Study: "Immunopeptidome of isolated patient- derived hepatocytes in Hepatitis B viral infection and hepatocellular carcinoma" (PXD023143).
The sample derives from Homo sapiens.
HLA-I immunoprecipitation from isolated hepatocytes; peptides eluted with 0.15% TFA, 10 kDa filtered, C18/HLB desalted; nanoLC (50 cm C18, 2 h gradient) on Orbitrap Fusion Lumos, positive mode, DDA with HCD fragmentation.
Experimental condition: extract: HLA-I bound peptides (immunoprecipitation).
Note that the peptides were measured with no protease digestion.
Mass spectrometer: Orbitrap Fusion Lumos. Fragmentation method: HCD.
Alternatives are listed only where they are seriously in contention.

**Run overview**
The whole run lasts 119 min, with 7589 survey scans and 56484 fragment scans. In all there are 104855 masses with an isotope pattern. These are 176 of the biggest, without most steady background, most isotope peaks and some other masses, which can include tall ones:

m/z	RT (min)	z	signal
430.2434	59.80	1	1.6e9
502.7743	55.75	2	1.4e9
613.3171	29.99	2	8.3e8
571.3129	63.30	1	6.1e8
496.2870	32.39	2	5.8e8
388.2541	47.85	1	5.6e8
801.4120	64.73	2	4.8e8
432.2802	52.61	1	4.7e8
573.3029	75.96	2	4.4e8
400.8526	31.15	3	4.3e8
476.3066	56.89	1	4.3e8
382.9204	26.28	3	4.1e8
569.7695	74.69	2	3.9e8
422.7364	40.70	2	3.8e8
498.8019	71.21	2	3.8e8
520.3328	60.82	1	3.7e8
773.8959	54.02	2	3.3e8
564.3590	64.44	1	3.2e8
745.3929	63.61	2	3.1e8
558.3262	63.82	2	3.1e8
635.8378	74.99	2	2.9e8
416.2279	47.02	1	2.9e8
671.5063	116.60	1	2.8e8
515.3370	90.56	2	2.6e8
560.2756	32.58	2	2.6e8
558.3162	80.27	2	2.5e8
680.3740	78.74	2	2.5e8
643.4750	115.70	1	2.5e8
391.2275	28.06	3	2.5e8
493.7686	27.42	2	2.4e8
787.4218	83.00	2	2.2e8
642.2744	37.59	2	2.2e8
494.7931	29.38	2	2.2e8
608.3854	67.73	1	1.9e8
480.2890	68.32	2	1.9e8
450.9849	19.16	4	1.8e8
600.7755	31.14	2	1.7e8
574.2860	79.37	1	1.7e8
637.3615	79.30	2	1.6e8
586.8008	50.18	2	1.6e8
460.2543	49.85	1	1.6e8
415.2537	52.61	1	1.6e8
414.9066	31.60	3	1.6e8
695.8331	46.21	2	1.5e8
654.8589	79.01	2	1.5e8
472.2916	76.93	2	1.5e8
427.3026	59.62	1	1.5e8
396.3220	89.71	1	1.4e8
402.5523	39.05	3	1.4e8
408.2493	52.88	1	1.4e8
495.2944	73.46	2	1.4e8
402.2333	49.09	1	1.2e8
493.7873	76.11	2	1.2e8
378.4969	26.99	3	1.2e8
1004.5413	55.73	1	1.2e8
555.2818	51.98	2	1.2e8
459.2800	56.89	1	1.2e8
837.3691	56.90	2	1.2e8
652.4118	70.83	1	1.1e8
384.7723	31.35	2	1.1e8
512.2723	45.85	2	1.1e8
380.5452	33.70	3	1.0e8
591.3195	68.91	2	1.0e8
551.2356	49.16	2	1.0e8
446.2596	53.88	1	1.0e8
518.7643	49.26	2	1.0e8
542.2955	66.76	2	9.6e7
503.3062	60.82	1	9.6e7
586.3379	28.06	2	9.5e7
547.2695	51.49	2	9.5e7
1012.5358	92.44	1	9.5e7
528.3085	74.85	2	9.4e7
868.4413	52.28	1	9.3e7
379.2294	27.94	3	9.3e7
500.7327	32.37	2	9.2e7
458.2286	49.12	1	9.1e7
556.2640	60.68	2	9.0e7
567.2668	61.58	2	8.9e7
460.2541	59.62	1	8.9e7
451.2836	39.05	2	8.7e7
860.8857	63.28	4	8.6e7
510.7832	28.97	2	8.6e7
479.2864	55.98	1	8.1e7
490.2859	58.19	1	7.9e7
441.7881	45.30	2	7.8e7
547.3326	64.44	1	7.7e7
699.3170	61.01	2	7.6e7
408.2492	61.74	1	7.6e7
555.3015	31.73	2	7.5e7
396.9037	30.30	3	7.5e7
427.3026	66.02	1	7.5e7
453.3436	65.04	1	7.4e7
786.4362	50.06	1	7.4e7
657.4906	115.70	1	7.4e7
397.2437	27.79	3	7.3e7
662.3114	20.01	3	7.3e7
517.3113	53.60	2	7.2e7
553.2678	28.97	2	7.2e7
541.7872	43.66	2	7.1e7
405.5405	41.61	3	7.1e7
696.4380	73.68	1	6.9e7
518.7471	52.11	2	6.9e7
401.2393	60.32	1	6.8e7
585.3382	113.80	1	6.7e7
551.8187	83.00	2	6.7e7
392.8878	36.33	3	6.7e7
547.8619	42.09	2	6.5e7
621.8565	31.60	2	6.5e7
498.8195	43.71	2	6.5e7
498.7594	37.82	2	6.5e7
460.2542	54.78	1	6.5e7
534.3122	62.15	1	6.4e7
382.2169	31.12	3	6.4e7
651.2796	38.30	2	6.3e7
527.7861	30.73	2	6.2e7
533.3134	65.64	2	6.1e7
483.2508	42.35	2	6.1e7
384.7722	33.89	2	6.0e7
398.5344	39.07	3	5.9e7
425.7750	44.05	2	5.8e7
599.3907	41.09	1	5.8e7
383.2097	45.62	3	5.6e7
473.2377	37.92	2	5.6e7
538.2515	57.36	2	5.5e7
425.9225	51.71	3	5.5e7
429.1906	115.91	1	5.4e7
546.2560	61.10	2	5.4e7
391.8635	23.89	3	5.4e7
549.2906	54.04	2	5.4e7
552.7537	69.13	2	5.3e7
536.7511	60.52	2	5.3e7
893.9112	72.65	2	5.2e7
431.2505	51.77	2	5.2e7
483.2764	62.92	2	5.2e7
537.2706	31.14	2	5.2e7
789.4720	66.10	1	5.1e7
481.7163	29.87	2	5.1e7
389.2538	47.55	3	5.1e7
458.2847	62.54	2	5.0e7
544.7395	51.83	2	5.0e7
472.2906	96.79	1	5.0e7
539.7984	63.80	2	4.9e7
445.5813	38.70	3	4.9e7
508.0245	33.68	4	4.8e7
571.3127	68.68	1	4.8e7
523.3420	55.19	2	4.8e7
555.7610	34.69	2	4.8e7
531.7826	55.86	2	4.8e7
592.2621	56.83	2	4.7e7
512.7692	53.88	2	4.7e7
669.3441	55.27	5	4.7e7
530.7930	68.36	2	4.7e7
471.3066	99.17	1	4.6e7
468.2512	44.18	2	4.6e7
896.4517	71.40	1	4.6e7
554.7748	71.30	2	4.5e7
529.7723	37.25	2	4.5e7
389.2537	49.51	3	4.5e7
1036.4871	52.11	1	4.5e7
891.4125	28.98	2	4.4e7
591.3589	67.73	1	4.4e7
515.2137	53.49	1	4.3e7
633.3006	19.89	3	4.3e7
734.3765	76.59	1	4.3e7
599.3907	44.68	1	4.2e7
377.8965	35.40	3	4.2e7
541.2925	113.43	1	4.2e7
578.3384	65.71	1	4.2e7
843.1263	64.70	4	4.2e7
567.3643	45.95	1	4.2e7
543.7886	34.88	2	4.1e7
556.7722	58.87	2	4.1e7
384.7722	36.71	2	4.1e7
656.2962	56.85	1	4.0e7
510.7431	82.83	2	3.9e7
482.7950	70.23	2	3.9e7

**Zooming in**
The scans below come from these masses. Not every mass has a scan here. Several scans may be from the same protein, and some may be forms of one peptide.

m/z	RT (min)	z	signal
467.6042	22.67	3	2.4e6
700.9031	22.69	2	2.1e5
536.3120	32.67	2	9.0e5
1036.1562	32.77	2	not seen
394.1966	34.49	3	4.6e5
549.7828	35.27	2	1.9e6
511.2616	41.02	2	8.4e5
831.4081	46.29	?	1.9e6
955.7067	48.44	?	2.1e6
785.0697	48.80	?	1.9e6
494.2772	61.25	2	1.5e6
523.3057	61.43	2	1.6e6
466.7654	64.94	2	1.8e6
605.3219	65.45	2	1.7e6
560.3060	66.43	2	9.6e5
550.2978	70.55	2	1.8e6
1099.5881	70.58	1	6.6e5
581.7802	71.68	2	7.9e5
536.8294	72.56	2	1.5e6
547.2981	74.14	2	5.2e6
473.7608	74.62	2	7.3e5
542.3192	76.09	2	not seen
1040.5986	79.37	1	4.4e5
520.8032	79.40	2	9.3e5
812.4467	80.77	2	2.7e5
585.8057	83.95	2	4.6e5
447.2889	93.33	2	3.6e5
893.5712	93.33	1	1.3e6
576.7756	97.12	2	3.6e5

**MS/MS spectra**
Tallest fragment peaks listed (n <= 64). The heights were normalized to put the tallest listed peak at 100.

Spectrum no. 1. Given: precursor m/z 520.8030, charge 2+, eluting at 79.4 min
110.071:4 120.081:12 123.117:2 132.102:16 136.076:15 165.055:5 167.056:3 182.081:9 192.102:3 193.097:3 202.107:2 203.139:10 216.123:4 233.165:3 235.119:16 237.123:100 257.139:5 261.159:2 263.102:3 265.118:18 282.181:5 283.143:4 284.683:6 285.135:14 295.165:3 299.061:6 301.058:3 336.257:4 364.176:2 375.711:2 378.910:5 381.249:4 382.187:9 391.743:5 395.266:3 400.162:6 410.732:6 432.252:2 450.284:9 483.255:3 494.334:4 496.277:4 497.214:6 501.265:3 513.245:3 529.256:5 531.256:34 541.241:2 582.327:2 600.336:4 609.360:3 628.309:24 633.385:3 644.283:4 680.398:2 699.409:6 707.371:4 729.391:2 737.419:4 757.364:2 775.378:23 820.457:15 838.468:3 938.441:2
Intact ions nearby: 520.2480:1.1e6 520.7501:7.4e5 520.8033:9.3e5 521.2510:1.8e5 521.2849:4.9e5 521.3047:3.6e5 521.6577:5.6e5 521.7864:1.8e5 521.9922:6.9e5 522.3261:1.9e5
Marked peaks: 132.102 y1, 203.139 y2, 282.181 b3, 395.266 b4, 494.334 b5, 609.360 b6, 680.398 b7, 737.419 b8, 838.468 b9, 820.457 b9-H2O
Interpretation: LPALVDAGTAL, strong, 90%

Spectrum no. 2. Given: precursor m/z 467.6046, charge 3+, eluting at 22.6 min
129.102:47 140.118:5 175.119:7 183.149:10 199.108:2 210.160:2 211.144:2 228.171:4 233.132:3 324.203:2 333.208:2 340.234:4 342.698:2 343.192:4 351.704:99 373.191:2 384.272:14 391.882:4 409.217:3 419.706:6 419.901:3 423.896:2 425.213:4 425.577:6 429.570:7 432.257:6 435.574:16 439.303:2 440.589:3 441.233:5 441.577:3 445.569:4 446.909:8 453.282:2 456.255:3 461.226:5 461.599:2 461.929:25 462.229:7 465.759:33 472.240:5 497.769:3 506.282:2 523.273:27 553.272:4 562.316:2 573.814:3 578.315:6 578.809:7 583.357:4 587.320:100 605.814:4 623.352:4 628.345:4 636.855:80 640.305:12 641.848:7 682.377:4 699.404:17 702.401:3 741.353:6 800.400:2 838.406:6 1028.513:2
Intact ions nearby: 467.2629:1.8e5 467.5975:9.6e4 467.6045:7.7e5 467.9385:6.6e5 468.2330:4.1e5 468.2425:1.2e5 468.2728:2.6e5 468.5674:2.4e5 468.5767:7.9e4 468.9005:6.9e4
Marked peaks: 175.119 y1, 432.257 y4, 702.401 y6, 351.704 y6²⁺, 409.217 y7²⁺, 465.759 y8²⁺, 523.273 y9²⁺, 587.320 y10²⁺, 391.882 y10³⁺, 636.855 y11²⁺, 228.171 b2, 699.404 b6, 342.698 y6-H2O²⁺, 343.192 y6-NH3²⁺, 800.400 y7-NH3, 1028.513 y9-NH3, 578.315 y10-H2O²⁺, 578.809 y10-NH3²⁺, 628.345 y11-NH3²⁺, 210.160 b2-H2O, 211.144 b2-NH3, 453.282 b4-H2O, 682.377 b6-NH3, 461.599 precursor-H2O³⁺, 461.929 precursor-NH3³⁺, 472.240 internal KDLD
Interpretation: KVKDLDNRGLSR, very strong, 99%

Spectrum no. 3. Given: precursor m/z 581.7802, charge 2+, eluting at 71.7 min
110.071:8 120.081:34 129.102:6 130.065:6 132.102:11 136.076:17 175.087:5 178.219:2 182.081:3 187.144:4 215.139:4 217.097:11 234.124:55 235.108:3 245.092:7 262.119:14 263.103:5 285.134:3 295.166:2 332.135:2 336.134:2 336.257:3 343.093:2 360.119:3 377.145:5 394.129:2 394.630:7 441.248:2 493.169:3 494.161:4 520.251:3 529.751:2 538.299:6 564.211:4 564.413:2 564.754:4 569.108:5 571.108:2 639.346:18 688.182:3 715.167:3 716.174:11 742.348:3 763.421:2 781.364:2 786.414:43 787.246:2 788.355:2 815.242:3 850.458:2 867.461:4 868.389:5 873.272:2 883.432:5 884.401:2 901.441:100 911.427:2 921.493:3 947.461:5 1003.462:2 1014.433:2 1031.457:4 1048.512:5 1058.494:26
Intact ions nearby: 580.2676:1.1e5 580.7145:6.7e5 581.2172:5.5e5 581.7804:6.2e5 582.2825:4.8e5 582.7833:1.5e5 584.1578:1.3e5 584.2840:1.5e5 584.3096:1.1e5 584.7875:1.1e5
Marked peaks: 132.102 y1, 295.166 y2, 538.299 y4, 639.346 y5, 786.414 y6, 901.441 y7, 1048.512 y8, 262.119 b2, 377.145 b3, 781.364 b6, 868.389 b7, 1031.457 b8, 883.432 y7-H2O, 245.092 b2-NH3, 360.119 b3-NH3, 1014.433 b8-NH3, 234.124 a2, 1003.462 a8, 235.108 internal FD-CO, 263.103 internal FD, 520.251 internal DFTR, 120.081 F immonium, 136.076 Y immonium
Interpretation: NFDFTRSYL, very strong, 99%

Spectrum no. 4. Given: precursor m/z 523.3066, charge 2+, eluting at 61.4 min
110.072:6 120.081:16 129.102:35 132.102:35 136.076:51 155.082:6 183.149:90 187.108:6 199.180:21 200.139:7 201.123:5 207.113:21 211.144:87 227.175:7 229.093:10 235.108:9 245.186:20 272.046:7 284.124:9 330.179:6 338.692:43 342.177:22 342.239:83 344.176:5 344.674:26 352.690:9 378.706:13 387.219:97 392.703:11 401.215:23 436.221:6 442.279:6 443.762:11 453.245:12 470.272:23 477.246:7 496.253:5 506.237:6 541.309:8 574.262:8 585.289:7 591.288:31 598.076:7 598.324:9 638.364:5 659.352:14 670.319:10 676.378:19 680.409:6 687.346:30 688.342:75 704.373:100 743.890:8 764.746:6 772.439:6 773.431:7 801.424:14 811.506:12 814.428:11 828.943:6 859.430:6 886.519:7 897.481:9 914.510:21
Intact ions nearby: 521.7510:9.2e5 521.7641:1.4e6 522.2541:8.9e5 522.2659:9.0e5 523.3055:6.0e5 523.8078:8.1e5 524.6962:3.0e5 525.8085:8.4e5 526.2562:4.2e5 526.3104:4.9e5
Marked peaks: 132.102 y1, 245.186 y2, 342.239 y3, 811.506 y7, 235.108 b2, 477.246 b4, 591.288 b5, 704.373 b6, 352.690 b6²⁺, 801.424 b7, 401.215 b7²⁺, 914.510 b8, 227.175 y2-H2O, 574.262 b5-NH3, 687.346 b6-NH3, 344.176 b6-NH3²⁺, 392.703 b7-NH3²⁺, 897.481 b8-NH3, 207.113 a2, 676.378 a6, 773.431 a7, 886.519 a8, 342.177 internal NNI, 470.272 internal KNNI, 136.076 Y immonium
Interpretation: YAKNNIPII, very strong, 99%

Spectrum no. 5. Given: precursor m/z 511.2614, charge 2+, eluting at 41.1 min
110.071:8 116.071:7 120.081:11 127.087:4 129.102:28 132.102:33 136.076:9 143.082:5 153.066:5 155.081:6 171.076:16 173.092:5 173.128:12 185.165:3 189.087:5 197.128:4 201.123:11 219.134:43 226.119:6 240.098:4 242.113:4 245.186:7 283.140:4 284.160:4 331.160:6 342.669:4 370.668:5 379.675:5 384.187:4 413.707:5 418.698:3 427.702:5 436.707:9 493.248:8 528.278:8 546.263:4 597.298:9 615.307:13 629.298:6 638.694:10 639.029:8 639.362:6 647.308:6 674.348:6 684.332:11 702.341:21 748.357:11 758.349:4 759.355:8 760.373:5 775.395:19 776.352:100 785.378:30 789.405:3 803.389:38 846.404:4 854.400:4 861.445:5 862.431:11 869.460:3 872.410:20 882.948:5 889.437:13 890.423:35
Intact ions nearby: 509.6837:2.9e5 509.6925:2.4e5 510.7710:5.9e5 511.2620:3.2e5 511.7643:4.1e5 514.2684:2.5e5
Marked peaks: 132.102 y1, 219.134 y2, 528.278 b4, 615.307 b5, 702.341 b6, 803.389 b7, 890.423 b8, 201.123 y2-H2O, 597.298 b5-H2O, 684.332 b6-H2O, 342.669 b6-H2O²⁺, 785.378 b7-H2O, 872.410 b8-H2O, 436.707 b8-H2O²⁺, 674.348 a6, 775.395 a7, 862.431 a8
Interpretation: ERELSSTSL, very strong, 99%

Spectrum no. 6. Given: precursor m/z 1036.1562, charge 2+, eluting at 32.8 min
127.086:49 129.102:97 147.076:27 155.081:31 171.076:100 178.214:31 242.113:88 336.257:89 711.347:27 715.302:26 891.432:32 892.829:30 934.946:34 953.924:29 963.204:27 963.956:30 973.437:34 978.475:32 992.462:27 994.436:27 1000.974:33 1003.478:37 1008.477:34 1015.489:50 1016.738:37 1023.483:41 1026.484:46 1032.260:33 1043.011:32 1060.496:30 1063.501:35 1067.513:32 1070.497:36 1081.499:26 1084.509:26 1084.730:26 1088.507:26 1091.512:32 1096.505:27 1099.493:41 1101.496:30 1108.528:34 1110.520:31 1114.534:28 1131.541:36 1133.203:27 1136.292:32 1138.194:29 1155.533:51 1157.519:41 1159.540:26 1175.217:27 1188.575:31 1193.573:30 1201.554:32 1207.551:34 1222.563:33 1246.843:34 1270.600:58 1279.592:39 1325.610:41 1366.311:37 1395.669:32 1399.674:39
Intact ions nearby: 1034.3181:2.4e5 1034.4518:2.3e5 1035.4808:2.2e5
Marked peaks: no ion series assigned
Interpretation: no peptide assigned

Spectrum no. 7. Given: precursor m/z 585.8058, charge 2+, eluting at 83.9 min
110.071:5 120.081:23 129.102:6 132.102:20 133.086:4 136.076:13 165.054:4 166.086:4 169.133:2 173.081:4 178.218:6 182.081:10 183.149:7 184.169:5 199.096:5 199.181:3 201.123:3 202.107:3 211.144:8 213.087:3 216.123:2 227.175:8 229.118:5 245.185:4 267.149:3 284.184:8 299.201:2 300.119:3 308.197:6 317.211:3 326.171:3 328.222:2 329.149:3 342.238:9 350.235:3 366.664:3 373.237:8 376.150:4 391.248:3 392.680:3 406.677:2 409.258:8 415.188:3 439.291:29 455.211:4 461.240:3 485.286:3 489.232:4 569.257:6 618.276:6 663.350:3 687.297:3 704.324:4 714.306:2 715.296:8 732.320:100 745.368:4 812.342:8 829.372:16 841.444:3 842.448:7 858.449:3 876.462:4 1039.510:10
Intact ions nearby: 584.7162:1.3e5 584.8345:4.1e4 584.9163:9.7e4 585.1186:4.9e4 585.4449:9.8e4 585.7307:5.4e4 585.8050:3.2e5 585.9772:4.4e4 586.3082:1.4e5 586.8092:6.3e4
Marked peaks: 132.102 y1, 245.185 y2, 342.238 y3, 439.291 y4, 376.150 b3, 489.232 b4, 618.276 b5, 732.320 b6, 829.372 b7, 1039.510 b9, 227.175 y2-H2O, 714.306 b6-H2O, 715.296 b6-NH3, 812.342 b7-NH3, 461.240 a4, 704.324 a6, 183.149 internal PL-CO, 201.123 internal DL-CO, 211.144 internal PL, 213.087 internal PD, 229.118 internal DL, 308.197 internal PPL, 326.171 internal PDL, 455.211 internal PDLE, 569.257 internal PDLEN, 136.076 Y immonium
Interpretation: YPDLENPPLL, very strong, 98%

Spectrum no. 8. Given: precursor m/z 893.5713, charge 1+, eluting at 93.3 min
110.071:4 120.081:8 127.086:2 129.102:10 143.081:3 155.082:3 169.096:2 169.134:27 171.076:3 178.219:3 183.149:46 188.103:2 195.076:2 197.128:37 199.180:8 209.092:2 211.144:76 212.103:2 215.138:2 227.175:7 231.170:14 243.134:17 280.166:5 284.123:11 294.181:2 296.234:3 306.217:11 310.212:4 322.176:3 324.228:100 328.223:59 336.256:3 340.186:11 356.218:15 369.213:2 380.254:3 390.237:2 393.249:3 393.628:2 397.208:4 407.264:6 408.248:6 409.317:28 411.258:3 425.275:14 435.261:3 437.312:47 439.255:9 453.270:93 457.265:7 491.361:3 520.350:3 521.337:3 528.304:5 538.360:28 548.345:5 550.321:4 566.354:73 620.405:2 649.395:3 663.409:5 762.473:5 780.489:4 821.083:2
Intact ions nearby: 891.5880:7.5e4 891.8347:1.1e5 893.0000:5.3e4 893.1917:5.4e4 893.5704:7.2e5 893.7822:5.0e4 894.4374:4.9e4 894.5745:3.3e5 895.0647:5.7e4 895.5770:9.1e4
Marked peaks: 231.170 y2, 328.223 y3, 457.265 y4, 780.489 y7, 211.144 b2, 324.228 b3, 437.312 b4, 566.354 b5, 663.409 b6, 762.473 b7, 310.212 y3-H2O, 439.255 y4-H2O, 548.345 b5-H2O, 183.149 a2, 296.234 a3, 409.317 a4, 538.360 a5, 169.134 internal PV-CO, 197.128 internal PV, 199.180 internal IL-CO, 215.138 internal LE-CO, 227.175 internal IL, 243.134 internal LE, 322.176 internal LEP-H2O, 340.186 internal LEP, 356.218 internal ILE, 453.270 internal PILE, 550.321 internal PILEP, 649.395 internal PILEPV
Interpretation: LPILEPVL, strong, 95%

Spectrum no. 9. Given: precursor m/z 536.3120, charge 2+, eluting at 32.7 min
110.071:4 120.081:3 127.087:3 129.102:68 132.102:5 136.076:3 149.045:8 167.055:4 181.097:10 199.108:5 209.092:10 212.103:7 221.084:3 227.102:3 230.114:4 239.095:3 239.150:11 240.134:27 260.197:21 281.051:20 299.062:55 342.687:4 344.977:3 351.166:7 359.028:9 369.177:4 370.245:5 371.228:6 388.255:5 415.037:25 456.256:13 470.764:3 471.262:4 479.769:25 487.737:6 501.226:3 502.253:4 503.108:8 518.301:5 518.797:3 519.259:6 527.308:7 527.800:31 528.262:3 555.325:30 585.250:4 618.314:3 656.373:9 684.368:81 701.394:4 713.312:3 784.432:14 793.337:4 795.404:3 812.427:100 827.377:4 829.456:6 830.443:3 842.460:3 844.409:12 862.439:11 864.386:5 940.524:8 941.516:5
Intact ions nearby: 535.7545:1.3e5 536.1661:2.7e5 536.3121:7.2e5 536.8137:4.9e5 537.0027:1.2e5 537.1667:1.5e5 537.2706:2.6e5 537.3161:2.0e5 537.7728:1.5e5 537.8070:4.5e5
Marked peaks: 132.102 y1, 260.197 y2, 388.255 y3, 456.256 b4, 555.325 b5, 684.368 b6, 342.687 b6²⁺, 812.427 b7, 940.524 b8, 470.764 b8²⁺, 370.245 y3-H2O, 371.228 y3-NH3, 239.150 b2-NH3, 795.404 b7-NH3, 656.373 a6, 784.432 a7, 527.308 precursor-H2O²⁺, 527.800 precursor-NH3²⁺
Interpretation: VRAEVEQKL, very strong, 99%

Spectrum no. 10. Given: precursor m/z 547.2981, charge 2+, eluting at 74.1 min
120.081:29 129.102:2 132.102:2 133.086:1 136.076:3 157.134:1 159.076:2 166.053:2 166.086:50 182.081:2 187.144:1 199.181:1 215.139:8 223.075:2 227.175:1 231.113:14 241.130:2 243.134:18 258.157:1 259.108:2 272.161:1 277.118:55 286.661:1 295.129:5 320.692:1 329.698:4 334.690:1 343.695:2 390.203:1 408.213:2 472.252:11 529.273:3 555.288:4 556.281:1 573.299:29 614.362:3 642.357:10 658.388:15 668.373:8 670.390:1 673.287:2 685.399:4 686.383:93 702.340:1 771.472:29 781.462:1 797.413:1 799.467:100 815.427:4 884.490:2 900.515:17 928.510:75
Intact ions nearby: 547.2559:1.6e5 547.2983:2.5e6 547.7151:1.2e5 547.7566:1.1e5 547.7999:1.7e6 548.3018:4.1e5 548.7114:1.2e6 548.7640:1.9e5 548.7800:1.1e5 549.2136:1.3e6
Marked peaks: 166.086 y1, 295.129 y2, 408.213 y3, 258.157 b2, 472.252 b4, 573.299 b5, 686.383 b6, 343.695 b6²⁺, 799.467 b7, 928.510 b8, 277.118 y2-H2O, 390.203 y3-H2O, 241.130 b2-NH3, 555.288 b5-H2O, 668.373 b6-H2O, 334.690 b6-H2O²⁺, 781.462 b7-H2O, 658.388 a6, 771.472 a7, 900.515 a8, 187.144 internal TI-CO, 199.181 internal IL-CO, 215.139 internal TI, 227.175 internal IL, 243.134 internal LE, 120.081 F immonium
Interpretation: TRVDTILEF, very strong, 99%

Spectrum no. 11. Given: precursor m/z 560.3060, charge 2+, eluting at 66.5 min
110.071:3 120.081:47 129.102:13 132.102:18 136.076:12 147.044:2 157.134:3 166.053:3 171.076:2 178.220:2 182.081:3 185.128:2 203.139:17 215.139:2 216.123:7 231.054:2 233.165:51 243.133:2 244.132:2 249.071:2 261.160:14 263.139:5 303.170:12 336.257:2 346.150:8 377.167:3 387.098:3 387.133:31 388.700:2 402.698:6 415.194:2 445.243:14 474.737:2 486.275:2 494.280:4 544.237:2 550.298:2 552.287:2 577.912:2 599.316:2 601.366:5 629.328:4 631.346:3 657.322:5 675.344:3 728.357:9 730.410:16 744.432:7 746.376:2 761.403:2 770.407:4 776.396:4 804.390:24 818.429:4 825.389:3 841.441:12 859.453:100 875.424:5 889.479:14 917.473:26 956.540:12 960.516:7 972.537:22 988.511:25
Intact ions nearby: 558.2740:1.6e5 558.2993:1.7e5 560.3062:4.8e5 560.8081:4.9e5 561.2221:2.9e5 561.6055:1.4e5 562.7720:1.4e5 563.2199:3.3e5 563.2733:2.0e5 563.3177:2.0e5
Marked peaks: 132.102 y1, 203.139 y2, 601.366 y5, 730.410 y6, 859.453 y7, 972.537 y8, 261.160 b2, 675.344 b5, 804.390 b6, 402.698 b6²⁺, 917.473 b7, 988.511 b8, 185.128 y2-H2O, 841.441 y7-H2O, 233.165 a2, 776.396 a6, 889.479 a7, 960.516 a8, 215.139 internal LE-CO, 243.133 internal LE, 415.194 internal EER, 544.237 internal EERE, 120.081 F immonium
Interpretation: FLEEREIAL, very strong, 99%

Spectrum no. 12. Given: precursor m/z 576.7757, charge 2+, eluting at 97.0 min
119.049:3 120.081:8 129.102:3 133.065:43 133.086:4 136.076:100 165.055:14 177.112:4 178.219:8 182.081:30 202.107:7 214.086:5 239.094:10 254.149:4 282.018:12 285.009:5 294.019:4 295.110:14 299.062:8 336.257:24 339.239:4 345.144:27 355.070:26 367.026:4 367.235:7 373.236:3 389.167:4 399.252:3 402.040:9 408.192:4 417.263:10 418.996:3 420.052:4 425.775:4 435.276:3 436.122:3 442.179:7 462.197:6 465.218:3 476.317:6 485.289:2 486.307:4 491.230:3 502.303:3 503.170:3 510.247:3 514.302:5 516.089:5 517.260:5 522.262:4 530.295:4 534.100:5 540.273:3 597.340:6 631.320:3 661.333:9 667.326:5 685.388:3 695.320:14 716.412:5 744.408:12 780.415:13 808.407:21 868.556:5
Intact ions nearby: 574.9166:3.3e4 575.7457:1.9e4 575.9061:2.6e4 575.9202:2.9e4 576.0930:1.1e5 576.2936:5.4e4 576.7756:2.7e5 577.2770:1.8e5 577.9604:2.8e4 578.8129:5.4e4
Marked peaks: 182.081 y1, 345.144 y2, 295.110 b2, 442.179 b3, 695.320 b6, 808.407 b7, 631.320 b6-CH4SO, 744.408 b7-CH4SO, 667.326 a6, 780.415 a7, 254.149 internal PVG, 367.235 internal PVGL, 491.230 internal M[+15.9949]FPV, 530.295 internal PVGLY, 120.081 F immonium, 136.076 Y immonium
Interpretation: FM[+15.9949]FPVGLYY, very strong, 99%

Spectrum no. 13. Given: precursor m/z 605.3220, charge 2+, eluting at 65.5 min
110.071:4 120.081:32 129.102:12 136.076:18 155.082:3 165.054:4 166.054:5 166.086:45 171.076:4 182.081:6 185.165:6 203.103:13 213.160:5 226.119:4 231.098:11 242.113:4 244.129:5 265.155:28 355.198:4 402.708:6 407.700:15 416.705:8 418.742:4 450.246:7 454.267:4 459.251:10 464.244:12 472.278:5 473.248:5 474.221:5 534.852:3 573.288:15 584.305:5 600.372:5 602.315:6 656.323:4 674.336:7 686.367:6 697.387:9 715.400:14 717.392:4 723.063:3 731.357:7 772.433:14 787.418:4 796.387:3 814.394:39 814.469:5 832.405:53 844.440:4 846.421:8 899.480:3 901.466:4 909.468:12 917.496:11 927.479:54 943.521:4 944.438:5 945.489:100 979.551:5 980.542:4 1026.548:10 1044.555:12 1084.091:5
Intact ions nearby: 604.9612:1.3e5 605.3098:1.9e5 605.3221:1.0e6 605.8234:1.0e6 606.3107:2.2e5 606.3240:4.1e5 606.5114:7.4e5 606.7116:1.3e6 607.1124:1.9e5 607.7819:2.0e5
Marked peaks: 166.086 y1, 265.155 y2, 979.551 y9, 231.098 b2, 474.221 b4, 573.288 b5, 674.336 b6, 731.357 b7, 832.405 b8, 416.705 b8²⁺, 945.489 b9, 473.248 b9²⁺, 1044.555 b10, 656.323 b6-H2O, 814.394 b8-H2O, 407.700 b8-H2O²⁺, 927.479 b9-H2O, 464.244 b9-H2O²⁺, 1026.548 b10-H2O, 203.103 a2, 917.496 a9, 185.165 internal LV-CO, 213.160 internal LV, 244.129 internal DK, 120.081 F immonium
Interpretation: TEDKVTGTLVF, very strong, 99%

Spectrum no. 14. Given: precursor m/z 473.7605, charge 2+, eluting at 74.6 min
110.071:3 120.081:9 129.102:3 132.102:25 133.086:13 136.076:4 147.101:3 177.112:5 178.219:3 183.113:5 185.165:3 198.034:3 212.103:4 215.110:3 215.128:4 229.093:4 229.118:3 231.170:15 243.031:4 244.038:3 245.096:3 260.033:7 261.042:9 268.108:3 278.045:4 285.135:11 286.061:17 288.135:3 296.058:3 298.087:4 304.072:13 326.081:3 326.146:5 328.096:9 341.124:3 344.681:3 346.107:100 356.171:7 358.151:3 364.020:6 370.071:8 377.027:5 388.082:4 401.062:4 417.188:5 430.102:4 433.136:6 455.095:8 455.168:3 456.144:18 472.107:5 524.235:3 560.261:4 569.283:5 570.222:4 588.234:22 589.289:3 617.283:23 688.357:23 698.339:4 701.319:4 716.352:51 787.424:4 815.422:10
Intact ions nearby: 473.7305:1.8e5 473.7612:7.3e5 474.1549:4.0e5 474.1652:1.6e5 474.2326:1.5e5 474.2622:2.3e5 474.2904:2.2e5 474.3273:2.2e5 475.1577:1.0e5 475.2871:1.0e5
Marked peaks: 132.102 y1, 231.170 y2, 285.135 b2, 356.171 b3, 560.261 b5, 617.283 b6, 716.352 b7, 815.422 b8, 698.339 b7-H2O, 589.289 a6, 688.357 a7, 787.424 a8, 110.071 H immonium, 120.081 F immonium
Interpretation: FHAGFGVVL, very strong, 99%

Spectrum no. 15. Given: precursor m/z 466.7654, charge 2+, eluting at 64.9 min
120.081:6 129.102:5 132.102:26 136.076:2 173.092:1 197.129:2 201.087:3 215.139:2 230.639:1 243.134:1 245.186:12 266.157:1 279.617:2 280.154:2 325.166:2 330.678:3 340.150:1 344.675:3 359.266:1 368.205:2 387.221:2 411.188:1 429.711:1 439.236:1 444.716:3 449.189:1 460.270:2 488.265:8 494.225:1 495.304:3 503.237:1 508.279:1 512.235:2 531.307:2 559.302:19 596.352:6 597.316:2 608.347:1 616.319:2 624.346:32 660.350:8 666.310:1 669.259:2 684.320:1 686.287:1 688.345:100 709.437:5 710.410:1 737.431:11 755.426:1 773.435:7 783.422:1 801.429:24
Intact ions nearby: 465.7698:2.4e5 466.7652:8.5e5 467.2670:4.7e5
Marked peaks: 132.102 y1, 245.186 y2, 488.265 b4, 559.302 b5, 280.154 b5²⁺, 688.345 b6, 344.675 b6²⁺, 801.429 b7, 495.304 b5-CH4SO, 624.346 b6-CH4SO, 737.431 b7-CH4SO, 783.422 b7-H2O, 460.270 a4, 531.307 a5, 660.350 a6, 773.435 a7, 173.092 internal AE-CO, 201.087 internal AE, 215.139 internal EL-CO, 243.134 internal EL
Interpretation: M[+15.9949]RALAELL, very strong, 98%

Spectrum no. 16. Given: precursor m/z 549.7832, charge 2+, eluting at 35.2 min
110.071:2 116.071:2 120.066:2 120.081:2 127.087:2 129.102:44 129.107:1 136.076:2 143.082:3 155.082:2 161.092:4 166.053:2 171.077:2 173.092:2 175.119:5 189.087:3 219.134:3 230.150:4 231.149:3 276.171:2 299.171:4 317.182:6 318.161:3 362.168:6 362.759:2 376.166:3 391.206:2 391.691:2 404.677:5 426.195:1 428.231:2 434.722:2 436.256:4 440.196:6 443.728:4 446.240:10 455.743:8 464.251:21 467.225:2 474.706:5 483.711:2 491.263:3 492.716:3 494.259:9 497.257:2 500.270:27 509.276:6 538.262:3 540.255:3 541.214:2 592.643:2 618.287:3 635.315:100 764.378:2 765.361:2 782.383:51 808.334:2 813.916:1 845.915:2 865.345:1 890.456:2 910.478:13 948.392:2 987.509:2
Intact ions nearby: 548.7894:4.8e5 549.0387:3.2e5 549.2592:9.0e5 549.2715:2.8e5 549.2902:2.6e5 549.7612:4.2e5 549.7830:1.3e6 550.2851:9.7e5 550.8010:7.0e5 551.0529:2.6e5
Marked peaks: 175.119 y1, 467.225 y3, 538.262 y4, 635.315 y5, 318.161 y5²⁺, 782.383 y6, 391.691 y6²⁺, 910.478 y7, 455.743 y7²⁺, 189.087 b2, 317.182 b3, 464.251 b4, 618.287 y5-NH3, 764.378 y6-H2O, 765.361 y6-NH3, 497.257 y8-H2O²⁺, 171.077 b2-H2O, 299.171 b3-H2O, 446.240 b4-H2O, 161.092 a2, 436.256 a4, 230.150 internal TK, 276.171 internal KF, 120.081 F immonium, 136.076 Y immonium
Interpretation: STKFPAYER, very strong, 99%

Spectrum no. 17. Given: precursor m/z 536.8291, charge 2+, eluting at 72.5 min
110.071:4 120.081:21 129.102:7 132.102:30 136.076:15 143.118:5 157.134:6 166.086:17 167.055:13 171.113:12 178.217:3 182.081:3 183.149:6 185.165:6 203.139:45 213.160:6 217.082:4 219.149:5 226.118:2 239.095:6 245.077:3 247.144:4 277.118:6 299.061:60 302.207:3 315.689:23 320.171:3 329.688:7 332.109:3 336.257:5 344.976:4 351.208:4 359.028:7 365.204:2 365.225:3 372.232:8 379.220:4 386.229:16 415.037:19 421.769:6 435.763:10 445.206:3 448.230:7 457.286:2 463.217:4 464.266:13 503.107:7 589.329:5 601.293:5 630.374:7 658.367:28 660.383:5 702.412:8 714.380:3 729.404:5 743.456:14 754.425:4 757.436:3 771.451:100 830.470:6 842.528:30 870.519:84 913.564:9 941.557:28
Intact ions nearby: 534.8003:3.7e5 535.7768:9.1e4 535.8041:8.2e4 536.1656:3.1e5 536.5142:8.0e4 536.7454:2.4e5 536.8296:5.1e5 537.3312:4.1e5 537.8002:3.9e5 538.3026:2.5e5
Marked peaks: 132.102 y1, 203.139 y2, 302.207 y3, 320.171 b2, 448.230 b3, 658.367 b5, 329.688 b5²⁺, 771.451 b6, 386.229 b6²⁺, 870.519 b7, 435.763 b7²⁺, 941.557 b8, 754.425 b6-NH3, 630.374 a5, 743.456 a6, 842.528 a7, 913.564 a8, 143.118 internal VA-CO, 171.113 internal VA, 185.165 internal LV-CO, 213.160 internal LV, 226.118 internal QP, 136.076 Y immonium
Interpretation: YRQPILVAL, very strong, 99%
Probably co-isolated: FPQLDVSRL, charge 2, m/z 537.80; its peaks: 589.329 y5, 601.293 b5, 702.412 y6, 830.470 y7

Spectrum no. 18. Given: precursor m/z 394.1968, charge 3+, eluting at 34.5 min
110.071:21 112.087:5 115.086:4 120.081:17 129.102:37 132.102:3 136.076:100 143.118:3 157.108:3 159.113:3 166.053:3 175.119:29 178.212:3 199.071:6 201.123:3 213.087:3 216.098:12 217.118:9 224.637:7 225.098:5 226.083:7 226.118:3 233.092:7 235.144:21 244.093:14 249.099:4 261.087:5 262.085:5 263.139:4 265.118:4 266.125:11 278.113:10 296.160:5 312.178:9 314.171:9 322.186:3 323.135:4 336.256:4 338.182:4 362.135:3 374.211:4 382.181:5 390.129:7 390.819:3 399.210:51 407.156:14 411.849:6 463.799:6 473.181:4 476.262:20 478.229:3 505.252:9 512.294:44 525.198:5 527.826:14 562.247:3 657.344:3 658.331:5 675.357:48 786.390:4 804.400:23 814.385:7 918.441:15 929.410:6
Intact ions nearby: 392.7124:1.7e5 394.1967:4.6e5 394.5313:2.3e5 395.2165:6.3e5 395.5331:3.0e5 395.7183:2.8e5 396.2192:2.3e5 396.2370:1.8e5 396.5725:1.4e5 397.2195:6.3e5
Marked peaks: 175.119 y1, 312.178 y2, 399.210 y3, 512.294 y4, 675.357 y5, 338.182 y5²⁺, 804.400 y6, 918.441 y7, 263.139 b2, 157.108 y1-H2O, 382.181 y3-NH3, 657.344 y5-H2O, 658.331 y5-NH3, 786.390 y6-H2O, 235.144 a2, 201.123 internal IS, 216.098 internal NE-CO, 225.098 internal SH, 226.083 internal NE-H2O, 244.093 internal NE, 278.113 internal YN, 407.156 internal YNE, 110.071 H immonium, 112.087 R-NH3 immonium, 136.076 Y immonium
Interpretation: VYNEYISHR, very strong, 99%

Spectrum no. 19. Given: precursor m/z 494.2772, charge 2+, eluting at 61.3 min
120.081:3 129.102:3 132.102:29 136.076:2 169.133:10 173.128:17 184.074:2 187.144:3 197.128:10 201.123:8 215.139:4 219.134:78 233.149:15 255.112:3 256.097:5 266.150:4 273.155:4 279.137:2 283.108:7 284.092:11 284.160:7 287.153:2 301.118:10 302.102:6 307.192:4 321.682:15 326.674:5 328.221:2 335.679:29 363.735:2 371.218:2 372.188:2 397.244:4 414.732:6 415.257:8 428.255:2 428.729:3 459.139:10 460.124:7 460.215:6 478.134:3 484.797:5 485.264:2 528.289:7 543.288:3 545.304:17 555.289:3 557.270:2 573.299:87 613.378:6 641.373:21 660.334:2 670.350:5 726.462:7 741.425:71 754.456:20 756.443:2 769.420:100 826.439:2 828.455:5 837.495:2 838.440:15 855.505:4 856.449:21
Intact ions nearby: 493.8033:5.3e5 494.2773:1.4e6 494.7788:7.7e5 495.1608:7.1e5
Marked peaks: 132.102 y1, 219.134 y2, 415.257 y4, 460.215 b4, 573.299 b5, 287.153 b5²⁺, 670.350 b6, 335.679 b6²⁺, 769.420 b7, 856.449 b8, 428.729 b8²⁺, 201.123 y2-H2O, 397.244 y4-H2O, 555.289 b5-H2O, 326.674 b6-H2O²⁺, 838.440 b8-H2O, 545.304 a5, 741.425 a7, 828.455 a8, 169.133 internal PV-CO, 197.128 internal PV, 266.150 internal PVS-H2O, 284.160 internal PVS
Interpretation: TRDSLPVSL, very strong, 99%

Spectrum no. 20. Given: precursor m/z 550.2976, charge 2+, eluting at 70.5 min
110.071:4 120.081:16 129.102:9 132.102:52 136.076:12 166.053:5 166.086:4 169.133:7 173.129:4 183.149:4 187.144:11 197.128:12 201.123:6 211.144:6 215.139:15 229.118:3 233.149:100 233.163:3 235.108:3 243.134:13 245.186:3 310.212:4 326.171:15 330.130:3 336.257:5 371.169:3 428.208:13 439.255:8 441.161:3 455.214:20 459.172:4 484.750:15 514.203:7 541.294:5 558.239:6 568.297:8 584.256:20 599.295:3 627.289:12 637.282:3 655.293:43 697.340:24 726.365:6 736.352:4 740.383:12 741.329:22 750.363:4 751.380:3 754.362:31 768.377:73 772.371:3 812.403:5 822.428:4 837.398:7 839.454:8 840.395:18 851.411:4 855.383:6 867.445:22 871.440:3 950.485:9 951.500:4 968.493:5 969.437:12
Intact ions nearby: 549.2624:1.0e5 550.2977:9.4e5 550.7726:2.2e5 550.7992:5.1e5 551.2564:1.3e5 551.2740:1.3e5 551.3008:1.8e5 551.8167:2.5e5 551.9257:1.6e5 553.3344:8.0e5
Marked peaks: 132.102 y1, 233.149 y2, 211.144 b2, 310.212 b3, 439.255 b4, 568.297 b5, 697.340 b6, 768.377 b7, 867.445 b8, 968.493 b9, 215.139 y2-H2O, 772.371 y7-H2O, 871.440 y8-H2O, 750.363 b7-H2O, 950.485 b9-H2O, 183.149 a2, 740.383 a7, 839.454 a8, 541.294 precursor-H2O²⁺, 169.133 internal PV-CO, 173.129 internal VT-CO, 197.128 internal PV, 201.123 internal VT, 229.118 internal VE, 326.171 internal PVE, 330.130 internal EEA, 455.214 internal PVEE, 459.172 internal EEEA, 584.256 internal PVEEE, 655.293 internal PVEEEA
Interpretation: LPVEEEAVTL, very strong, 99%

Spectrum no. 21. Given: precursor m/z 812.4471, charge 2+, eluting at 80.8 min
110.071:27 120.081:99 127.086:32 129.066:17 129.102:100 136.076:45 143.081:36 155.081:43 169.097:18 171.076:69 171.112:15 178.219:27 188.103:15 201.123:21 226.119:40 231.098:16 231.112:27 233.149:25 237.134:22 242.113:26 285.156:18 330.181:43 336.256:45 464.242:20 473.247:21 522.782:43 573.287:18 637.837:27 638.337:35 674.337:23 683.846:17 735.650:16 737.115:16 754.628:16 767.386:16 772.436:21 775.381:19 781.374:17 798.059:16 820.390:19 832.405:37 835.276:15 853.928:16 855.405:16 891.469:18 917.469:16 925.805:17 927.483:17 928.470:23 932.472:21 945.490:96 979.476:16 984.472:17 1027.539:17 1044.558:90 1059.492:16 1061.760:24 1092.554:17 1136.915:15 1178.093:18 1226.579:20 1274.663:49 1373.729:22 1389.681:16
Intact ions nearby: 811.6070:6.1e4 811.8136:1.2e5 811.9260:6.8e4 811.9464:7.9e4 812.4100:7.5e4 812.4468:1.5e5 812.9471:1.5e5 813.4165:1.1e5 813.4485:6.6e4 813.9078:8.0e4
Compared with scan 13, the neutral mass is about 414.25 Da heavier. Recurring here: scan 13's b2, b5, b6, b8, b9, b9²⁺ and b10.
Marked peaks: 233.149 y2, 231.098 b2, 573.287 b5, 674.337 b6, 832.405 b8, 945.490 b9, 473.247 b9²⁺, 1044.558 b10, 522.782 b10²⁺, 927.483 b9-H2O, 928.470 b9-NH3, 464.242 b9-H2O²⁺, 1027.539 b10-NH3, 1274.663 b12-H2O, 637.837 b12-H2O²⁺, 1373.729 b13-H2O, 120.081 F immonium, 638.337 b12-H2O²⁺+i
Interpretation: TEDKVTGTLVFTVIT, very strong, 98%

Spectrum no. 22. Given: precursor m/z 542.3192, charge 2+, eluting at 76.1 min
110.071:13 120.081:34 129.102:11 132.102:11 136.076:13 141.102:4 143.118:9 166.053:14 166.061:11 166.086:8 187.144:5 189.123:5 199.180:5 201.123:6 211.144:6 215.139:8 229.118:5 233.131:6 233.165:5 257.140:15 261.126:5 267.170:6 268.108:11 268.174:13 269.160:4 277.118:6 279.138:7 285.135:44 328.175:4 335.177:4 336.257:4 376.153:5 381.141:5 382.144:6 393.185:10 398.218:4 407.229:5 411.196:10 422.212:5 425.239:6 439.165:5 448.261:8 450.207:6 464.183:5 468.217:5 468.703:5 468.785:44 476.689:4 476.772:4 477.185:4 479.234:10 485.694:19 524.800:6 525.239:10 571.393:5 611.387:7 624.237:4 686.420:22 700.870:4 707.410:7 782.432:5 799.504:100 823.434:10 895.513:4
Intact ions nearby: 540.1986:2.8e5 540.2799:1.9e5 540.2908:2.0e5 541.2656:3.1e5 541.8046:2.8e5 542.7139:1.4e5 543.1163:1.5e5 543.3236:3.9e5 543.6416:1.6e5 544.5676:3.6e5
Marked peaks: 132.102 y1, 189.123 y2, 571.393 y5, 686.420 y6, 799.504 y7, 468.785 y8²⁺, 285.135 b2, 398.218 b3, 335.177 b5²⁺, 782.432 b6, 895.513 b7, 448.261 b7²⁺, 476.772 b8²⁺, 257.140 a2, 201.123 internal LD-CO, 229.118 internal LD, 110.071 H immonium, 120.081 F immonium
Interpretation: FHLDRILGL, very strong, 99%

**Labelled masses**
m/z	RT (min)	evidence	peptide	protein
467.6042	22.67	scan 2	KVKDLDNRGLSR	STT3A
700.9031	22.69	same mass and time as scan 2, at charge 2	KVKDLDNRGLSR	STT3A
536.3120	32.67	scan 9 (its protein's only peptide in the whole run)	VRAEVEQKL	CCAR1 (rests on one peptide)
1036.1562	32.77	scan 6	unlabelled	-
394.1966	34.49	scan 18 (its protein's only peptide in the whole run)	VYNEYISHR	KIN (rests on one peptide)
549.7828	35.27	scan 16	STKFPAYER	TJP2
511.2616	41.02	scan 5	ERELSSTSL	AKAP11
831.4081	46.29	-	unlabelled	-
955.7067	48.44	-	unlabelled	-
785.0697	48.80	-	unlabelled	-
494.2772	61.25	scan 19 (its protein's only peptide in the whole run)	TRDSLPVSL	TENT4A (rests on one peptide)
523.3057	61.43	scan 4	YAKNNIPII	STT3A
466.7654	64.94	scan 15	M[+15.9949]RALAELL	NCKAP1L
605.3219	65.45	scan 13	TEDKVTGTLVF	SLC2A2
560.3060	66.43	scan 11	FLEEREIAL	XPO1
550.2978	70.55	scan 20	LPVEEEAVTL	TNKS1BP1
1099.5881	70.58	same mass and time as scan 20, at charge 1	LPVEEEAVTL	TNKS1BP1
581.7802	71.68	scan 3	NFDFTRSYL	NCKAP1L
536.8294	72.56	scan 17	YRQPILVAL	SLC2A2
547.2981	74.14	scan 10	TRVDTILEF	XPO1
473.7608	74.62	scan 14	FHAGFGVVL	RARS1
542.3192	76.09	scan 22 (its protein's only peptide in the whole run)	FHLDRILGL	GASK1B (rests on one peptide)
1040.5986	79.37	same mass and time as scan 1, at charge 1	LPALVDAGTAL	AP5Z1
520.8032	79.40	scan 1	LPALVDAGTAL	AP5Z1
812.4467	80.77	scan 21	TEDKVTGTLVFTVIT	SLC2A2
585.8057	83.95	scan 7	YPDLENPPLL	RARS1
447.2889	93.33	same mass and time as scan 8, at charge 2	LPILEPVL	TNKS1BP1
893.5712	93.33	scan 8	LPILEPVL	TNKS1BP1
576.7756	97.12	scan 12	FM[+15.9949]FPVGLYY	STT3A

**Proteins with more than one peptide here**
- Scans 2, 4 and 12: 3 peptides of Dolichyl-diphosphooligosaccharide--protein glycosyltransferase subunit STT3A (STT3A, P46977). These scans cover residues 338-346, 369-377 and 693-704 of its 705 residues.
- Scans 3 and 15: 2 peptides of Nck-associated protein 1-like (NCKAP1L, P55160). These scans cover residues 124-132 and 837-844 of its 1127 residues.
- Scans 7 and 14: 2 peptides of Arginine--tRNA ligase, cytoplasmic (RARS1, P54136). These scans cover residues 92-101 and 437-445 of its 660 residues.
- Scans 8 and 20: 2 peptides of 182 kDa tankyrase-1-binding protein (TNKS1BP1, Q9C0C2). These scans cover residues 612-619 and 644-653 of its 1729 residues.
- Scans 10 and 11: 2 peptides of Exportin-1 (XPO1, O14980). These scans cover residues 61-69 and 1034-1042 of its 1071 residues.
- Scans 13, 17 and 21: 3 peptides of Solute carrier family 2, facilitated glucose transporter member 2 (SLC2A2, P11168). These scans cover residues 2-16 and 300-308 of its 524 residues.